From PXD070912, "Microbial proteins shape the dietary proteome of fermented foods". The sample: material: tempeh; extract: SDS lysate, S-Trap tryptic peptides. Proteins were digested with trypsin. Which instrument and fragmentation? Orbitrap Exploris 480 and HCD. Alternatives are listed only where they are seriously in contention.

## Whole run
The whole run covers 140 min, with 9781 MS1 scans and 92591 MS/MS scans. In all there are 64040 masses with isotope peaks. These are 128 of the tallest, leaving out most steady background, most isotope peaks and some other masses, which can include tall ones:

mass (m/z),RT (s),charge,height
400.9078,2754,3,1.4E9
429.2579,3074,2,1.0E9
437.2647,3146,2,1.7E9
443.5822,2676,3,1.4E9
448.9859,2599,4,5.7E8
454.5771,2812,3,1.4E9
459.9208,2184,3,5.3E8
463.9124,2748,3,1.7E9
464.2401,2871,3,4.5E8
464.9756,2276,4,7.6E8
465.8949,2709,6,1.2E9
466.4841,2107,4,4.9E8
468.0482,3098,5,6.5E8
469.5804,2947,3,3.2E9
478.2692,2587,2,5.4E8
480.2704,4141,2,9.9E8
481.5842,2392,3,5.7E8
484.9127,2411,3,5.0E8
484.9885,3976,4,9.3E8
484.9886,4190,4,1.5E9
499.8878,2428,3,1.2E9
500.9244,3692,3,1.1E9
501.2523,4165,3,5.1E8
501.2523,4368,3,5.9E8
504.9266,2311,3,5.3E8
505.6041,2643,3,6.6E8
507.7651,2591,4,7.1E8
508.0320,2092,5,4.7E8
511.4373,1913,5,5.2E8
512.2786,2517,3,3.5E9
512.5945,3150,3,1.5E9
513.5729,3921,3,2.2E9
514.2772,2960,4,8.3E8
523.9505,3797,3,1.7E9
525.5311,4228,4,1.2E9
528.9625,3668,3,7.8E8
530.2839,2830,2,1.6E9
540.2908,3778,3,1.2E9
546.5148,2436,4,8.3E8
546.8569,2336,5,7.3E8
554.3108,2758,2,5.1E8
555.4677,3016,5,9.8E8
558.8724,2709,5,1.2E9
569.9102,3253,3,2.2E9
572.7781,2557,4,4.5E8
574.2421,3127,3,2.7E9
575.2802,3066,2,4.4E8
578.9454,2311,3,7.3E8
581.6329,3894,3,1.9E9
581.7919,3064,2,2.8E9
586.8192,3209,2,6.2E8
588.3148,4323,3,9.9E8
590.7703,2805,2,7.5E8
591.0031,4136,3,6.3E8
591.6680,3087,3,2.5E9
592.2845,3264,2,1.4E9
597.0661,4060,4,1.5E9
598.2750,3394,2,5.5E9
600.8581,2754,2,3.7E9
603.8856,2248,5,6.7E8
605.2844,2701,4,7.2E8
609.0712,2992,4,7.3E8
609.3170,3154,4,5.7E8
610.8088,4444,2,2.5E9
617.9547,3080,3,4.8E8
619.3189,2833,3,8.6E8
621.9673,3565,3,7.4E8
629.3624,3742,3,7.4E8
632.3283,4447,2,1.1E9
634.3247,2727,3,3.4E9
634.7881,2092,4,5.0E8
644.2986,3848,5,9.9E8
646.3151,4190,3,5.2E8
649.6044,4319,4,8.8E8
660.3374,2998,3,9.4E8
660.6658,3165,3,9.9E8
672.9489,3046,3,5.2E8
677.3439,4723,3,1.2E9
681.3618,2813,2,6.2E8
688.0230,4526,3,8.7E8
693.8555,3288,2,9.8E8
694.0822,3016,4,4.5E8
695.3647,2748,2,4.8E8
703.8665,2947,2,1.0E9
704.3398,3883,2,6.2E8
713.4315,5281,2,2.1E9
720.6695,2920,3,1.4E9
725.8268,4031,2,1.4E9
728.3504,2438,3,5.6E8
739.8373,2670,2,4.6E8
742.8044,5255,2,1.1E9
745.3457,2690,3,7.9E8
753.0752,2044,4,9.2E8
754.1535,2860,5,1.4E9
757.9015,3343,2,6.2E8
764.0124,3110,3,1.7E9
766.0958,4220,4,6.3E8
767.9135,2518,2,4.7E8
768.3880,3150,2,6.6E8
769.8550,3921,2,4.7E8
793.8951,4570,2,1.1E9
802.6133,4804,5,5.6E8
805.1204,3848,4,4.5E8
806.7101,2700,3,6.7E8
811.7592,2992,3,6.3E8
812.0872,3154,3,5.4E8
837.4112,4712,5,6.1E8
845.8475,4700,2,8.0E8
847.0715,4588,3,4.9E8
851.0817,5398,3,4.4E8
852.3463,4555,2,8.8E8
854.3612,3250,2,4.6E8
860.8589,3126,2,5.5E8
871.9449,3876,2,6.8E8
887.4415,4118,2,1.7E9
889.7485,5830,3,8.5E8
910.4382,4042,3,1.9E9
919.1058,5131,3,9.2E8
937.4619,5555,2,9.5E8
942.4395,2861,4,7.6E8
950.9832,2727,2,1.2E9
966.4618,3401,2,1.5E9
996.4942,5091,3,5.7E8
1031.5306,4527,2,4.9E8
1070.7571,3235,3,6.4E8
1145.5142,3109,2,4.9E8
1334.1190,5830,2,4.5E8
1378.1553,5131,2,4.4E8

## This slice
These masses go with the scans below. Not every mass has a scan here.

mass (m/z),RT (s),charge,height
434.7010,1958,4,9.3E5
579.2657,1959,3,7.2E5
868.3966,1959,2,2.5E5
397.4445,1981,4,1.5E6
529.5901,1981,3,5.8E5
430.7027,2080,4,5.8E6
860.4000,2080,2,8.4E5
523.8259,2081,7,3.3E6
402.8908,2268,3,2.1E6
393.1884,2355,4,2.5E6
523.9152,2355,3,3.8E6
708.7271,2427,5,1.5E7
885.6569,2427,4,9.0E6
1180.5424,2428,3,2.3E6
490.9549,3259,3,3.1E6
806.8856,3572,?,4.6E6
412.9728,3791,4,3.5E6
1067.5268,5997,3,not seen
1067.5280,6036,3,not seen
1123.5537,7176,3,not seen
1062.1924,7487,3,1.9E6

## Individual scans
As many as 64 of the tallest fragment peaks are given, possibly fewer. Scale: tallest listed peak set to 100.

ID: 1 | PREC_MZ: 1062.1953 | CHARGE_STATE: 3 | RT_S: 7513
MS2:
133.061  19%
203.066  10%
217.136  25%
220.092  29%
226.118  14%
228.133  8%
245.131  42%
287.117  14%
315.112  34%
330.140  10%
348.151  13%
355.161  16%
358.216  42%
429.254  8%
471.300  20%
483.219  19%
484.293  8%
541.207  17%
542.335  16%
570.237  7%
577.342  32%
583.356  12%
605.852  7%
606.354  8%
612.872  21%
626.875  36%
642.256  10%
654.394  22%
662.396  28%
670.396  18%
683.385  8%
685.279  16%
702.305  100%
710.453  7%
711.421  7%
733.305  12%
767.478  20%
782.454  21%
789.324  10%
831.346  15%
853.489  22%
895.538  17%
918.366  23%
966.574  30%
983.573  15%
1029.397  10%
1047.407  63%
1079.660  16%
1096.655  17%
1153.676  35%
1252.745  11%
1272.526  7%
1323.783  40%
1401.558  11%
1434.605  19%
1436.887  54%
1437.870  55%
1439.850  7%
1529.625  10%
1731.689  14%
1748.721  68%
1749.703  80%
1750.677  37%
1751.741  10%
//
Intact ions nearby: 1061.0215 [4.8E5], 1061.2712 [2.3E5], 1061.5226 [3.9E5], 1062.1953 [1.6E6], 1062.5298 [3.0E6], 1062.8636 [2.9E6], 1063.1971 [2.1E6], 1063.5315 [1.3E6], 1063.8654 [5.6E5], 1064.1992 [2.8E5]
Proposed peptide: MIIIAQGKGALGVAIPGC[Carbamidomethyl]PETFEEPQEQSN (near certain, 99%)
Assignments: 702.31 = y6; 1748.72 = y15; 245.13 = b2; 358.22 = b3; 1323.78 = b14; 626.88 = b13²⁺; 1153.68 = b12; 315.11 = int. PGC[Carbamidomethyl]; 577.34 = b12²⁺; 220.09 = y2; 662.40 = b14²⁺; 217.14 = a2; 471.30 = b4; 1434.61 = y12; 483.22 = int. PQEQ; 133.06 = y1; 670.40 = b6; 1096.66 = b11; 541.21 = int. PGC[Carbamidomethyl]PE; 542.34 = b5; 685.28 = y6-NH3; 355.16 = int. EPQ; 983.57 = b10; 831.35 = y7; 1731.69 = y15-NH3; 226.12 = int. PQ; 348.15 = y3; 733.31 = int. PETFEE; 1252.75 = b13; 642.26 = int. PGC[Carbamidomethyl]PET; 330.14 = y3-H2O; 203.07 = y2-NH3; 228.13 = int. GVA

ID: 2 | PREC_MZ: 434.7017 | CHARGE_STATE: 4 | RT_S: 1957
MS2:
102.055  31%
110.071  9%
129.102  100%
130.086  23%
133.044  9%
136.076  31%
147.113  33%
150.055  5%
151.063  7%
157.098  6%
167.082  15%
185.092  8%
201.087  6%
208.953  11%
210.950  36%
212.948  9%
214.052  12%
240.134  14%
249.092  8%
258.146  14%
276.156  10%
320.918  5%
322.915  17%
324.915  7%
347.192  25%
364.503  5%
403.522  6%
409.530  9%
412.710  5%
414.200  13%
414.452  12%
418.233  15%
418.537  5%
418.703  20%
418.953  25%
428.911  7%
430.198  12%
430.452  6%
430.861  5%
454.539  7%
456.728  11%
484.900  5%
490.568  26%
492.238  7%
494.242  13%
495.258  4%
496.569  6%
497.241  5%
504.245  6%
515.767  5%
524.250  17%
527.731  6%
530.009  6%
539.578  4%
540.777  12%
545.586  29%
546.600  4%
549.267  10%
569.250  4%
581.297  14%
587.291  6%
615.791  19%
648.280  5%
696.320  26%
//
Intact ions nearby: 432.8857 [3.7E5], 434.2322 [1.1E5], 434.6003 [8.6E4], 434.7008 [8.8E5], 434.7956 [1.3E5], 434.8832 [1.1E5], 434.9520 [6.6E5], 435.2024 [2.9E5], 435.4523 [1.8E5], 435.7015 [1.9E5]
Proposed peptide: TM[Oxidation]EKGGEYKDYAAEK (near certain, 99%)
Assignments: 129.10 = y1-H2O; 147.11 = y1; 136.08 = Imm-Y; 102.06 = Imm-E; 545.59 = y14³⁺; 696.32 = y6; 347.19 = y3; 418.95 = precursor-CH4SO⁴⁺ iso1; 130.09 = y1-NH3; 418.70 = precursor-CH4SO⁴⁺; 615.79 = y11²⁺; 418.23 = y4; 258.15 = y2-H2O; 581.30 = y5; 494.24 = y8²⁺; 430.20 = precursor-H2O⁴⁺; 276.16 = y2; 185.09 = b2-CH4SO; 249.09 = b2; 430.45 = precursor-NH3⁴⁺; 496.57 = y13³⁺; 412.71 = y7²⁺; 569.25 = b10-H2O²⁺

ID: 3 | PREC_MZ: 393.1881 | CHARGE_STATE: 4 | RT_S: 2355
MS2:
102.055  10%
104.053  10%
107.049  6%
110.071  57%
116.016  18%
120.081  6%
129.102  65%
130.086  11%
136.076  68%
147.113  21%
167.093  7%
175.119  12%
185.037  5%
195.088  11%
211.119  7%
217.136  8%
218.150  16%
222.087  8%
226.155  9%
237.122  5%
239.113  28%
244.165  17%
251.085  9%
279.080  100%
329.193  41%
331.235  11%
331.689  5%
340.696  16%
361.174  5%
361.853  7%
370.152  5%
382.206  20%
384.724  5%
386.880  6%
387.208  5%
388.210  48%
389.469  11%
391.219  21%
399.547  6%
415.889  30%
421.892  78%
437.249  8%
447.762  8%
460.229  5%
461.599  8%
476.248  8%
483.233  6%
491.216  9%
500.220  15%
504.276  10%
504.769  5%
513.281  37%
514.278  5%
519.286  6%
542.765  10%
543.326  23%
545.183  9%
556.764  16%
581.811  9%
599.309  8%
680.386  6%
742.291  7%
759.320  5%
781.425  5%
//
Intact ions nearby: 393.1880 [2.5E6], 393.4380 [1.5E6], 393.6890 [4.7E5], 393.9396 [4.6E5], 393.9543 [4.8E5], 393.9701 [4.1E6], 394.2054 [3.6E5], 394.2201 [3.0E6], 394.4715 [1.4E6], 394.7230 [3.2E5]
Proposed peptide: C[Pyro-carbamidomethyl]YTHMITHGNKPK (very likely, 85%); or anything else (long shot, 15%)
Assignments: 279.08 = a2; 421.89 = y11³⁺; 136.08 = Imm-Y; 129.10 = y1-H2O; 110.07 = Imm-H; 388.21 = y10³⁺; 513.28 = y9²⁺; 239.11 = int. TH; 543.33 = y5; 391.22 = y7²⁺; 147.11 = y1; 116.02 = a1; 244.17 = y2; 340.70 = y6²⁺; 130.09 = y1-NH3; 195.09 = int. HG; 504.28 = y9-H2O²⁺; 104.05 = Imm-M; 545.18 = b4; 581.81 = y10²⁺; 226.16 = y2-H2O; 476.25 = y12³⁺; 447.76 = y8²⁺; 211.12 = int. TH-CO; 167.09 = int. HG-CO; 680.39 = y6; 781.43 = y7; 370.15 = int. THM; 504.77 = y9-NH3²⁺

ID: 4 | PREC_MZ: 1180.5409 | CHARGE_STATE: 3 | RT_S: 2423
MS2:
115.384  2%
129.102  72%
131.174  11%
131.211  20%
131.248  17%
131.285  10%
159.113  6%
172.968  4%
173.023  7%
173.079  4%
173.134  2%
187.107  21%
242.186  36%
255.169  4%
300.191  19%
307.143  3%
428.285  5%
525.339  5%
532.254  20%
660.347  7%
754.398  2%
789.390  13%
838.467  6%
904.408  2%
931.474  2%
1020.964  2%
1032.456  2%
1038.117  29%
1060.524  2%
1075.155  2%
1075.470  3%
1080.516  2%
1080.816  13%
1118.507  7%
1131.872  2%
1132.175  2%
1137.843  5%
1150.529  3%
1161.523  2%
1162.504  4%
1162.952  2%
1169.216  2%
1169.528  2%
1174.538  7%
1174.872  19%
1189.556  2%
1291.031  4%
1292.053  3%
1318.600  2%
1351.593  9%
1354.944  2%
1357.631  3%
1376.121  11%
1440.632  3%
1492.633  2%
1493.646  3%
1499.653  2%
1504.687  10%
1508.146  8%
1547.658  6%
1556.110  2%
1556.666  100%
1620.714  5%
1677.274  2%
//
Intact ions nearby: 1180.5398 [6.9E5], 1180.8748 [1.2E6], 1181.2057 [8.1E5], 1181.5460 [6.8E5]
Proposed peptide: SVIKPPTDEQQQRPQEEEEEEEDEKPQC[Carbamidomethyl]K (near certain, 99%)
Assignments: 1556.67 = y25²⁺; 129.10 = y1-H2O; 242.19 = int. IK; 187.11 = b2; 532.25 = y4; 300.19 = b3; 1174.87 = precursor-NH3³⁺; 789.39 = y6; 1080.82 = y26³⁺; 1376.12 = b23²⁺; 1504.69 = b25²⁺; 1508.15 = y24²⁺; 660.35 = y5; 1118.51 = y27³⁺; 1174.54 = precursor-H2O³⁺; 1547.66 = y25-H2O²⁺; 159.11 = a2; 838.47 = b8; 1620.71 = y26²⁺; 525.34 = b5; 428.29 = b4; 1162.50 = y9; 1440.63 = b24²⁺; 307.14 = y2; 931.47 = b16²⁺; 1318.60 = b22²⁺; 754.40 = b13²⁺; 1060.52 = b18²⁺; 1189.56 = b20²⁺

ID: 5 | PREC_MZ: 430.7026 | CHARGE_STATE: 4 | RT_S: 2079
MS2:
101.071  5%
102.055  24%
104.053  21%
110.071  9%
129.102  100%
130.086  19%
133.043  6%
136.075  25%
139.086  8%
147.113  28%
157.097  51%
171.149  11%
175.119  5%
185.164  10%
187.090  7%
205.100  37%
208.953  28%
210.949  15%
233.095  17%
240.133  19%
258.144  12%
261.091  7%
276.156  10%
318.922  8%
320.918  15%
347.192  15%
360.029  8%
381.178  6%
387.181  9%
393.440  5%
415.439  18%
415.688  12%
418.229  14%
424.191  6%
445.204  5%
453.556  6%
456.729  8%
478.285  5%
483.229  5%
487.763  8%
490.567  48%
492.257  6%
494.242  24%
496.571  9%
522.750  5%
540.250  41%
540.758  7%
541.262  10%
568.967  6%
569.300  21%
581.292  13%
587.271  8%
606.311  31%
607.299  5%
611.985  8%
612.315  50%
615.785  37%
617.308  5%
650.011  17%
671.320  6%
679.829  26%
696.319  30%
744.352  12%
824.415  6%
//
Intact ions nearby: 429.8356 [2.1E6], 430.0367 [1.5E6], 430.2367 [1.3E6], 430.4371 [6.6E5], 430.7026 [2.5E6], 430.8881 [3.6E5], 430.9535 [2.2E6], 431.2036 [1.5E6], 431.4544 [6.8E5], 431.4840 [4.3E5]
Compared with scan 2, the neutral mass is about 16.00 Da lighter. Recurring here: scan 2's y2, y3, y4, y5, y6, y8²⁺, y11²⁺ and y13³⁺. Shifted by that mass, divided by the ion's charge: scan 2's b2 to 233.10, y14³⁺ to 540.25.
Proposed peptide: TMEKGGEYKDYAAEK (near certain, 99%)
Assignments: 129.10 = y1-H2O; 540.25 = y14³⁺; 615.79 = y11²⁺; 205.10 = a2; 696.32 = y6; 147.11 = y1; 679.83 = y12²⁺; 136.08 = Imm-Y; 102.06 = Imm-E; 494.24 = y8²⁺; 104.05 = Imm-M; 130.09 = y1-NH3; 233.10 = b2; 347.19 = y3; 418.23 = y4; 581.29 = y5; 258.14 = y2-H2O; 744.35 = y13²⁺; 276.16 = y2; 496.57 = y13³⁺; 587.27 = y10²⁺; 824.42 = y7; 453.56 = y12³⁺; 671.32 = y12-NH3²⁺

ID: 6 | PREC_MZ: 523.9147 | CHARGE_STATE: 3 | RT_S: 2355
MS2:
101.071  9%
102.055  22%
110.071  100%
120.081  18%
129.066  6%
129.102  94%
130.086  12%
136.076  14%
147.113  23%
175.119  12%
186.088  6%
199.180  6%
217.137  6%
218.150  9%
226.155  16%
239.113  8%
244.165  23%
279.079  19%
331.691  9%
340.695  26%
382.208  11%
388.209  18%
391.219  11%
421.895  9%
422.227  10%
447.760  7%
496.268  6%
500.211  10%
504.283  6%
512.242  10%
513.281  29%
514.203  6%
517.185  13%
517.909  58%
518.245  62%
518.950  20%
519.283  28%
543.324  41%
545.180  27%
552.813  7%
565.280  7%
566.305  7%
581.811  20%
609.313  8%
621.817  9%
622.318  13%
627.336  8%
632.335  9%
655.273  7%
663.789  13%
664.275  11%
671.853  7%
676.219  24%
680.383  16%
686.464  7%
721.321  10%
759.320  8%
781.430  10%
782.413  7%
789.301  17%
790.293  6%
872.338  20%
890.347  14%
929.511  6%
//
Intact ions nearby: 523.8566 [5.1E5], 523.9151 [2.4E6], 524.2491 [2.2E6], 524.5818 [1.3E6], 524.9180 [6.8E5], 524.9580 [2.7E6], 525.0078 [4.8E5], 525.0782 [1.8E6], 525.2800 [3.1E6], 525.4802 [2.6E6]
Same neutral mass as scan 3, at another charge and at about the same time. Recurring here: scan 3's y6²⁺, y7, y7²⁺, y8²⁺, y9²⁺, y10²⁺, y10³⁺ and y11³⁺.
Proposed peptide: C[Pyro-carbamidomethyl]YTHMITHGNKPK (likely, 75%); or anything else (long shot, 25%)
Assignments: 110.07 = Imm-H; 129.10 = y1-H2O; 518.25 = precursor-H2O³⁺ iso1; 517.91 = precursor-H2O³⁺; 543.32 = y5; 513.28 = y9²⁺; 545.18 = b4; 340.70 = y6²⁺; 676.22 = b5; 244.17 = y2; 147.11 = y1; 581.81 = y10²⁺; 872.34 = b7-H2O; 279.08 = a2; 388.21 = y10³⁺; 789.30 = b6; 226.16 = y2-H2O; 680.38 = y6; 136.08 = Imm-Y; 890.35 = b7; 663.79 = b11²⁺; 517.19 = a4; 130.09 = y1-NH3; 391.22 = y7²⁺; 781.43 = y7; 422.23 = y11³⁺ iso1; 632.34 = y11²⁺; 421.90 = y11³⁺; 239.11 = int. TH; 655.27 = b11-NH3²⁺; 447.76 = y8²⁺

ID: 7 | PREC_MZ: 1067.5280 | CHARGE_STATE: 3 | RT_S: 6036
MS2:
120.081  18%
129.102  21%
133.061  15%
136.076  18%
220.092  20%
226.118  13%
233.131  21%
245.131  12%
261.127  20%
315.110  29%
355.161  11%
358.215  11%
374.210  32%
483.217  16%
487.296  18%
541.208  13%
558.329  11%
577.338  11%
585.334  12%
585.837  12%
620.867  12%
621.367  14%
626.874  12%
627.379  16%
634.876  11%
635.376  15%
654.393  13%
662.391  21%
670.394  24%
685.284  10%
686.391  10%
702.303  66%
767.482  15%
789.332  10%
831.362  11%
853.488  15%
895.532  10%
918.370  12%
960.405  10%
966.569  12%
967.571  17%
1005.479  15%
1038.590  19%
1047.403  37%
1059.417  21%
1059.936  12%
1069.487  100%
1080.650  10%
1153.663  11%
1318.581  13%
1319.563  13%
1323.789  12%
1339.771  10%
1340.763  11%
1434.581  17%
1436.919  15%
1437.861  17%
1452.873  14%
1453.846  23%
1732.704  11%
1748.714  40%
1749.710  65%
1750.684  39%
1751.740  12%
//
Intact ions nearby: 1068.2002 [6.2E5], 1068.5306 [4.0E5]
Against scan 1, this peptide measures about 16.00 Da heavier. The peaks in common include scan 1's y1, y2, y6, y7, y12 and y15. Moved by the same mass: scan 1's b2 to 261.13, b3 to 374.21, b4 to 487.30, b5 to 558.33, b6 to 686.39.
Proposed peptide: M[Oxidation]IIIAQGKGALGVAIPGC[Carbamidomethyl]PETFEEPQEQSN (near certain, 99%)
Assignments: 702.30 = y6; 1749.71 = y15 iso1; 1748.71 = y15; 374.21 = b3; 315.11 = int. PGC[Carbamidomethyl]; 670.39 = b14²⁺; 233.13 = a2; 220.09 = y2; 261.13 = b2; 487.30 = b4; 120.08 = Imm-F; 1434.58 = y12; 483.22 = int. PQEQ; 635.38 = b13²⁺ iso1; 133.06 = y1; 853.49 = b8-H2O; 1452.87 = b15; 1319.56 = y11-H2O; 541.21 = int. PGC[Carbamidomethyl]PE; 585.84 = b12²⁺ iso1; 585.33 = b12²⁺; 634.88 = b13²⁺; 831.36 = y7; 355.16 = int. EPQ; 558.33 = b5; 960.41 = y8; 1339.77 = b14; 685.28 = y6-NH3; 686.39 = b6

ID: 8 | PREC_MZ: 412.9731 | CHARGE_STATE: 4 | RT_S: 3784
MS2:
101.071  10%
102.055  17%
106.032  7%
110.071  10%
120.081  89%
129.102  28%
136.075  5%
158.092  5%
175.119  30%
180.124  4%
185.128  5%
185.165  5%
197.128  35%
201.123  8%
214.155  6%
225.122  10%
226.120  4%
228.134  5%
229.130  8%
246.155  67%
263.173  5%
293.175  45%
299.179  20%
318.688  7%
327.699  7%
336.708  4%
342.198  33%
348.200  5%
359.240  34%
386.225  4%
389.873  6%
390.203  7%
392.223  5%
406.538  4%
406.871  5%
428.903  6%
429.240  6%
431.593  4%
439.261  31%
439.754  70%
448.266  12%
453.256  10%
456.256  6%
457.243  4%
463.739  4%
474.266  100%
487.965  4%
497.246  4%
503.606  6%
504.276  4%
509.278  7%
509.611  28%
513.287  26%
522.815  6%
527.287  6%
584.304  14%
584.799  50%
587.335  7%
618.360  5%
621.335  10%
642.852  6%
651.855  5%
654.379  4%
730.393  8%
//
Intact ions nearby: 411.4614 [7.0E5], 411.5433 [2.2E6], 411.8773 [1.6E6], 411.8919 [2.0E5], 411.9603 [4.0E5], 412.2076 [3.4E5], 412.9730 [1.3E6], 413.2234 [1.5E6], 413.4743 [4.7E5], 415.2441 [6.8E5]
Proposed peptide: no confident match

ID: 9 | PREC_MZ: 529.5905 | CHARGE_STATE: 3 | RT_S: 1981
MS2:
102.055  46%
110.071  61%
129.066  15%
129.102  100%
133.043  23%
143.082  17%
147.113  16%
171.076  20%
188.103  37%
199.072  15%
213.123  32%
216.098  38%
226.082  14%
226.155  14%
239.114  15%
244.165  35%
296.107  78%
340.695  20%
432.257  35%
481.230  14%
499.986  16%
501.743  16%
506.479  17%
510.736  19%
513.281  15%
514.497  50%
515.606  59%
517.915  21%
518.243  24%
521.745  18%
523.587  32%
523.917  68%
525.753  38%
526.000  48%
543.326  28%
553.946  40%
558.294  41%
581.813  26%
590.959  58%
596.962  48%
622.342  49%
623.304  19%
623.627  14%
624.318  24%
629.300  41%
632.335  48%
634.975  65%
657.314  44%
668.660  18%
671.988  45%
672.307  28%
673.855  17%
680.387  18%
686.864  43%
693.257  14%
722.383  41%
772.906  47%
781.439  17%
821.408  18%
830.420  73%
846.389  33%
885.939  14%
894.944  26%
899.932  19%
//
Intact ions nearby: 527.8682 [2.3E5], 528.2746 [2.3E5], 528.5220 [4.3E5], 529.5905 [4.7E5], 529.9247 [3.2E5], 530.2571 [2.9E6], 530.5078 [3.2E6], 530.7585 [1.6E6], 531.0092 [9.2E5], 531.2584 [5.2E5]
Compared with scan 3, the neutral mass is about 17.03 Da heavier. Shared peaks include that scan's y1, y2, y5, y6, y6²⁺, y7, y9²⁺ and y10²⁺.
Proposed peptide: C[Carbamidomethyl]YTHMITHGNKPK (near certain, 99%)
Assignments: 129.10 = y1-H2O; 296.11 = a2; 523.92 = precursor-NH3³⁺; 110.07 = Imm-H; 632.34 = y11²⁺; 244.17 = y2; 523.59 = precursor-H2O³⁺; 543.33 = y5; 672.31 = b11²⁺; 581.81 = y10²⁺; 133.04 = a1; 340.70 = y6²⁺; 680.39 = y6; 781.44 = y7; 147.11 = y1; 513.28 = y9²⁺; 226.16 = y2-H2O; 693.26 = b5

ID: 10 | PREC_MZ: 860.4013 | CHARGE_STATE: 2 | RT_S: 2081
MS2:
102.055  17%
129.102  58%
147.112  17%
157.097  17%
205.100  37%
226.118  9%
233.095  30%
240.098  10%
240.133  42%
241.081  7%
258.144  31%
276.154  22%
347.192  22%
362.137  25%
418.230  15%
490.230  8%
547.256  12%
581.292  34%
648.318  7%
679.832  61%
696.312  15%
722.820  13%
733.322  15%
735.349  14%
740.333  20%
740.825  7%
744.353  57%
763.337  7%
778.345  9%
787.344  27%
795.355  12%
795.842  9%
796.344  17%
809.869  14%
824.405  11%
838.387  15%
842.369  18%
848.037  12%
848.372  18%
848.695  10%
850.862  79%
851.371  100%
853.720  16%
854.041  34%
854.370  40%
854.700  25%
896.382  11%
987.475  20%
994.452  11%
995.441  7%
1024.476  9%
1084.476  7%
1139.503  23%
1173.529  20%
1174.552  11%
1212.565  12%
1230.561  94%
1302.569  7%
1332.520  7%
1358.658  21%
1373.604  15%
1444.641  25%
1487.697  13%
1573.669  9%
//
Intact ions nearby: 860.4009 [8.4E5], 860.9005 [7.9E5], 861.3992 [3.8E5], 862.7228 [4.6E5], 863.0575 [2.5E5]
Same neutral mass as scan 5, at another charge and at about the same time. The peaks in common include that scan's y2, y3, y4, y5, y6, y7, y12²⁺ and y13²⁺.
Proposed peptide: TMEKGGEYKDYAAEK (near certain, 99%)
Assignments: 1230.56 = y11; 679.83 = y12²⁺; 129.10 = y1-H2O; 744.35 = y13²⁺; 205.10 = a2; 581.29 = y5; 258.14 = y2-H2O; 233.10 = b2; 787.34 = b14²⁺; 1444.64 = b13; 362.14 = b3; 1139.50 = b10; 276.15 = y2; 347.19 = y3; 1358.66 = y12; 987.48 = y8; 1173.53 = y10; 102.06 = Imm-E; 147.11 = y1; 1373.60 = b12; 418.23 = y4; 696.31 = y6; 733.32 = b7; 735.35 = y13-H2O²⁺; 809.87 = y14²⁺; 722.82 = b13²⁺; 1487.70 = y13; 1212.57 = y11-H2O; 547.26 = b5; 824.41 = y7; 896.38 = b8; 1573.67 = b14; 778.35 = b14-H2O²⁺; 1024.48 = b9; 490.23 = b4; 1302.57 = b11

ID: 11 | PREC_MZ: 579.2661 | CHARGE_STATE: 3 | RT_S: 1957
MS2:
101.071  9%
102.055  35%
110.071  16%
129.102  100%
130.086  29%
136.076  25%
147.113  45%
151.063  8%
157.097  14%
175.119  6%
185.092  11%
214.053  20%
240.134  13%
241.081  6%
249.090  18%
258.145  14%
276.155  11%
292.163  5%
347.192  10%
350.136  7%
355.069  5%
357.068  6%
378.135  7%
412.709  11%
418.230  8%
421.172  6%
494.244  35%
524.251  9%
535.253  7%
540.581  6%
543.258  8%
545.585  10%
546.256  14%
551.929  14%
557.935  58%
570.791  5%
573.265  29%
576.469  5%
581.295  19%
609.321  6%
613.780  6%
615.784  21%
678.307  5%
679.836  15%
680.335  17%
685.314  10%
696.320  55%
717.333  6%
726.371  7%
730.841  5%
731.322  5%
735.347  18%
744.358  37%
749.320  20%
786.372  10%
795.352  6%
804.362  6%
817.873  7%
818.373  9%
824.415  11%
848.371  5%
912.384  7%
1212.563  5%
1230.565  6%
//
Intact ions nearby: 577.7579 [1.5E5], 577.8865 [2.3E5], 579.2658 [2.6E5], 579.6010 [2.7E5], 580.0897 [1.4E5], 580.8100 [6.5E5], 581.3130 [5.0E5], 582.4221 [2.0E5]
Same neutral mass as scan 2, in a different charge state and at about the same time. Recurring here: scan 2's y3, y4, y5, y6, y7²⁺, y8²⁺, y11²⁺ and y14³⁺.
Proposed peptide: TM[Oxidation]EKGGEYKDYAAEK (near certain, 99%)
Assignments: 129.10 = y1-H2O; 557.94 = precursor-CH4SO³⁺; 696.32 = y6; 147.11 = y1; 744.36 = y13²⁺; 494.24 = y8²⁺; 102.06 = Imm-E; 573.27 = precursor-H2O³⁺; 130.09 = y1-NH3; 136.08 = Imm-Y; 615.78 = y11²⁺; 749.32 = b7; 581.30 = y5; 249.09 = b2; 735.35 = y13-H2O²⁺; 680.34 = y12²⁺ iso1; 679.84 = y12²⁺; 258.15 = y2-H2O; 824.42 = y7; 276.16 = y2; 185.09 = b2-CH4SO; 412.71 = y7²⁺; 545.59 = y14³⁺; 685.31 = b7-CH4SO; 347.19 = y3; 818.37 = y14²⁺ iso1; 418.23 = y4; 378.14 = b3; 912.38 = b8; 817.87 = y14²⁺; 350.14 = a3; 421.17 = int. DYAA; 795.35 = b14²⁺; 1230.57 = y11; 292.16 = int. YK; 678.31 = y6-H2O; 1212.56 = y11-H2O

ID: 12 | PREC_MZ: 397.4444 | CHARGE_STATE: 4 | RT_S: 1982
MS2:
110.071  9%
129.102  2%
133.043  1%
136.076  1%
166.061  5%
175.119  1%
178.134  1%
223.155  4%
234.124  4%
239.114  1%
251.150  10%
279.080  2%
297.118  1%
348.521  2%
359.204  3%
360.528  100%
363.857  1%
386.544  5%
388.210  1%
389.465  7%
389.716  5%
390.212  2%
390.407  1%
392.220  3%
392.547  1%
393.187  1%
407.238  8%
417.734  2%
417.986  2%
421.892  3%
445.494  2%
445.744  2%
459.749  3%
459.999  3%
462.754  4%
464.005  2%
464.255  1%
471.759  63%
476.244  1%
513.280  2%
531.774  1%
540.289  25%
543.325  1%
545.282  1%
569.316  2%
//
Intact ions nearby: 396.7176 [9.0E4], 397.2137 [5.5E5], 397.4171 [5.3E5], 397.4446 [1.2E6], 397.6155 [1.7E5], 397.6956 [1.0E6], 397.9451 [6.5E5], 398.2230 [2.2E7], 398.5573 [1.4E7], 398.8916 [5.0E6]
Against scan 3, the neutral mass is about 17.03 Da heavier. Shared peaks include scan 3's y5, y9²⁺, y10³⁺, y11³⁺ and y12³⁺.
Proposed peptide: C[Carbamidomethyl]YTHMITHGNKPK (very likely, 90%)
Assignments: 110.07 = Imm-H; 421.89 = y11³⁺; 129.10 = y1-H2O; 513.28 = y9²⁺; 136.08 = Imm-Y; 543.33 = y5; 388.21 = y10³⁺; 476.24 = y12³⁺; 133.04 = a1; 393.19 = precursor-NH3⁴⁺

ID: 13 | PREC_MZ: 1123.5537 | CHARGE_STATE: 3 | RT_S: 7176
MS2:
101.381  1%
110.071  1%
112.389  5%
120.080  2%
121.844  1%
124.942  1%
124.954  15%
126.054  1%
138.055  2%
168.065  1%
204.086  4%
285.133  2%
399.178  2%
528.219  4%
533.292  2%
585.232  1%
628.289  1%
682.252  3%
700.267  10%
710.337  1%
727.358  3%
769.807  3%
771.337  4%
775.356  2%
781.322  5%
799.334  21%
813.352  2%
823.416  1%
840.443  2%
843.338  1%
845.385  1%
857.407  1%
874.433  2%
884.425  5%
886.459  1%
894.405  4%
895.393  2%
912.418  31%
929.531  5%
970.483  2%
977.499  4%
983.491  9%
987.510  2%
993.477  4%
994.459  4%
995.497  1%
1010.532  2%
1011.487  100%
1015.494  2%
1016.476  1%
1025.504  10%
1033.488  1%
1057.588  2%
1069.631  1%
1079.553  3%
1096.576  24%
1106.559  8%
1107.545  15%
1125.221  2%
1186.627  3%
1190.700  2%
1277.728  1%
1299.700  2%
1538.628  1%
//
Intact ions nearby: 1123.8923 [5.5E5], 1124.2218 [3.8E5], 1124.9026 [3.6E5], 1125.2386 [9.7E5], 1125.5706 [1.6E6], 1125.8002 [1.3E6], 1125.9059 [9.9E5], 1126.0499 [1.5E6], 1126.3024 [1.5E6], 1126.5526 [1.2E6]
Proposed peptide: IMSDESTESETEQAFLSAILEQPISVSIDAK (toss-up, 60%); or anything else (toss-up, 40%)
Assignments: 929.53 = y9; 1186.63 = y11; 120.08 = Imm-F; 1299.70 = y12; 533.29 = y5; 1057.59 = y10; 1538.63 = b14

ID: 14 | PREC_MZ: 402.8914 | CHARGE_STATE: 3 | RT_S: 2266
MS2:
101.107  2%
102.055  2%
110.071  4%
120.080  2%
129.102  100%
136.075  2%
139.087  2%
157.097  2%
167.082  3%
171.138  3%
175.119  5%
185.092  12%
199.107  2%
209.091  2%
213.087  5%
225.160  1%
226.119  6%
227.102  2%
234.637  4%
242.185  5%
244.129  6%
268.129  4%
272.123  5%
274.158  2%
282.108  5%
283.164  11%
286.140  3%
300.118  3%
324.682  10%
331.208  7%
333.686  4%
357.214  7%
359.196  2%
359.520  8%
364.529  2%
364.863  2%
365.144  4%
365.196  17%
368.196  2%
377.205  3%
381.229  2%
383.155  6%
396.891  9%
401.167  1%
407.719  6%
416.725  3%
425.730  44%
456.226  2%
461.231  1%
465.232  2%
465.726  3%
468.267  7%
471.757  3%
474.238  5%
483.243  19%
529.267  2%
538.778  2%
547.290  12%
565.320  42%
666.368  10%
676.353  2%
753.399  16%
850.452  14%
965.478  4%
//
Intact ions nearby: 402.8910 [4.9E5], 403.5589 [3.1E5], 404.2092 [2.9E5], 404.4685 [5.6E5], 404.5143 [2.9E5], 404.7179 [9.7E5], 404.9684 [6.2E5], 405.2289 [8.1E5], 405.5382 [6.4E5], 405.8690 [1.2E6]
Proposed peptide: IKDPSTPHGVR (near certain, 99%)
Assignments: 129.10 = int. GV-CO; 425.73 = y8²⁺; 565.32 = y5; 483.24 = y9²⁺; 365.20 = y10³⁺; 753.40 = y7; 850.45 = y8; 547.29 = y10²⁺; 185.09 = int. PS; 283.16 = y5²⁺; 666.37 = y6; 324.68 = y6-H2O²⁺; 396.89 = precursor-H2O³⁺; 331.21 = y3; 468.27 = y4; 357.21 = b3; 244.13 = int. KD; 242.19 = b2; 175.12 = y1; 282.11 = int. DPS-H2O; 474.24 = y9-H2O²⁺; 213.09 = int. DP; 268.13 = int. PST-H2O; 234.64 = y4²⁺; 333.69 = y6²⁺; 110.07 = Imm-H; 965.48 = y9; 167.08 = int. PS-H2O; 300.12 = int. DPS; 416.73 = y8-H2O²⁺; 286.14 = int. PST; 377.21 = y7²⁺; 538.78 = y10-NH3²⁺; 157.10 = int. GV; 199.11 = int. TP; 101.11 = Imm-K; 368.20 = y7-H2O²⁺; 401.17 = int. DPST; 225.16 = b2-NH3

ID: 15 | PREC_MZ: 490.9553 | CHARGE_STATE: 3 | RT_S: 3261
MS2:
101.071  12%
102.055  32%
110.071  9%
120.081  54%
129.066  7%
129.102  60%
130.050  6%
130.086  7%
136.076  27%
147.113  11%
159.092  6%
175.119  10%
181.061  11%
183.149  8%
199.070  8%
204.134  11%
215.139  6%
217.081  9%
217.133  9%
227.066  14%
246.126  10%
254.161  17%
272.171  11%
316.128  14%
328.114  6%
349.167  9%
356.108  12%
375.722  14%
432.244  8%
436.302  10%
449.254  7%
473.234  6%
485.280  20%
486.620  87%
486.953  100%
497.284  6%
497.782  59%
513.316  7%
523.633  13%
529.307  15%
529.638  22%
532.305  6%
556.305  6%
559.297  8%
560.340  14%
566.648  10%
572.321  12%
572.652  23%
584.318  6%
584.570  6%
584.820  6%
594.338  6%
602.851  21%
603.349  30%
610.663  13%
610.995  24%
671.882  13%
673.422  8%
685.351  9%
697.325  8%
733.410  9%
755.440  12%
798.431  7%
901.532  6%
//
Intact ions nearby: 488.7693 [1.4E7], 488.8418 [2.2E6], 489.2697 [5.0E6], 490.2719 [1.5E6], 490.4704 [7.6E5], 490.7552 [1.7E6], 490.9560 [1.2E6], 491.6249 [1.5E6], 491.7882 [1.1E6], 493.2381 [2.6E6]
Proposed peptide: KDVNLDLIKVEGK (very likely, 90%)
Assignments: 129.10 = y1-H2O; 102.06 = Imm-E; 485.28 = precursor-NH3³⁺; 560.34 = y5; 671.88 = y12²⁺; 204.13 = y2; 147.11 = y1; 685.35 = b6; 673.42 = y6; 432.24 = y4; 130.09 = y1-NH3; 798.43 = b7; 901.53 = y8

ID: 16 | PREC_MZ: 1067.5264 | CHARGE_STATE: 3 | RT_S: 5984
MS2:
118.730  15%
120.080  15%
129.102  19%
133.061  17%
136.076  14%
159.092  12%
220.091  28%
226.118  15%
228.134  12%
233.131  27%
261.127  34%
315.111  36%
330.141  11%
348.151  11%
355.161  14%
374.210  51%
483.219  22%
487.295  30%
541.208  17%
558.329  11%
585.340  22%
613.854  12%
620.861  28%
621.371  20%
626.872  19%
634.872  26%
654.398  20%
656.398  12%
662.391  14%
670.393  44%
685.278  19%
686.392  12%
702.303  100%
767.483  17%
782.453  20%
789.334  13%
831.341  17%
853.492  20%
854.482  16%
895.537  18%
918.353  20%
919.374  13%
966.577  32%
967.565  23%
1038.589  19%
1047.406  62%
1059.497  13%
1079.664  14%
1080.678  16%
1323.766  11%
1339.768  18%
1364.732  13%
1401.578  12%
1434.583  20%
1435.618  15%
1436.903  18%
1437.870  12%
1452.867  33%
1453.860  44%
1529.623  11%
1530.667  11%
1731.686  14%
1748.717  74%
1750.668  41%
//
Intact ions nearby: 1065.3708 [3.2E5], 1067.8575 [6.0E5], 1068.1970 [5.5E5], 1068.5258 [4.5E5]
The same precursor as scan 7. Shared peaks include that scan's b14, b14²⁺, b15, y1, y2, y6, y12 and y15.
Proposed peptide: M[Oxidation]IIIAQGKGALGVAIPGC[Carbamidomethyl]PETFEEPQEQSN (near certain, 99%)
Assignments: 702.30 = y6; 1748.72 = y15; 374.21 = b3; 670.39 = b14²⁺; 1453.86 = b15 iso1; 315.11 = int. PGC[Carbamidomethyl]; 261.13 = b2; 1452.87 = b15; 487.30 = b4; 220.09 = y2; 233.13 = a2; 634.87 = b13²⁺; 483.22 = int. PQEQ; 585.34 = b12²⁺; 853.49 = b8-H2O; 1434.58 = y12; 685.28 = y6-NH3; 1339.77 = b14; 541.21 = int. PGC[Carbamidomethyl]PE; 133.06 = y1; 831.34 = y7; 854.48 = b8-NH3; 226.12 = int. PQ; 120.08 = Imm-F; 1731.69 = y15-NH3; 355.16 = int. EPQ; 228.13 = int. GVA; 686.39 = b6; 558.33 = b5; 330.14 = y3-H2O; 348.15 = y3

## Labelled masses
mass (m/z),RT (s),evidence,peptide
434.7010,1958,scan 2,TM[Oxidation]EKGGEYKDYAAEK
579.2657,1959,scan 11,TM[Oxidation]EKGGEYKDYAAEK
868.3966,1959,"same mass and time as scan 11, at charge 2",TM[Oxidation]EKGGEYKDYAAEK
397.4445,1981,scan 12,C[Carbamidomethyl]YTHMITHGNKPK
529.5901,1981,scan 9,C[Carbamidomethyl]YTHMITHGNKPK
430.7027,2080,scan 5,TMEKGGEYKDYAAEK
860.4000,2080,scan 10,TMEKGGEYKDYAAEK
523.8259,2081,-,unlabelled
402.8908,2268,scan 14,IKDPSTPHGVR
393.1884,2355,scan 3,C[Pyro-carbamidomethyl]YTHMITHGNKPK
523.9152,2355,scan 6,C[Pyro-carbamidomethyl]YTHMITHGNKPK (uncertain)
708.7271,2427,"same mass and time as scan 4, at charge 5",SVIKPPTDEQQQRPQEEEEEEEDEKPQC[Carbamidomethyl]K
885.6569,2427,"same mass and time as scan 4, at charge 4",SVIKPPTDEQQQRPQEEEEEEEDEKPQC[Carbamidomethyl]K
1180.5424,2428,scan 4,SVIKPPTDEQQQRPQEEEEEEEDEKPQC[Carbamidomethyl]K
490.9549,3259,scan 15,KDVNLDLIKVEGK
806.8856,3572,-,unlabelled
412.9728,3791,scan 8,unlabelled
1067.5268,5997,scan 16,M[Oxidation]IIIAQGKGALGVAIPGC[Carbamidomethyl]PETFEEPQEQSN
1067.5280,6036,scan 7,M[Oxidation]IIIAQGKGALGVAIPGC[Carbamidomethyl]PETFEEPQEQSN
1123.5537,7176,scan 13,IMSDESTESETEQAFLSAILEQPISVSIDAK (uncertain)
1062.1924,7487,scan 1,MIIIAQGKGALGVAIPGC[Carbamidomethyl]PETFEEPQEQSN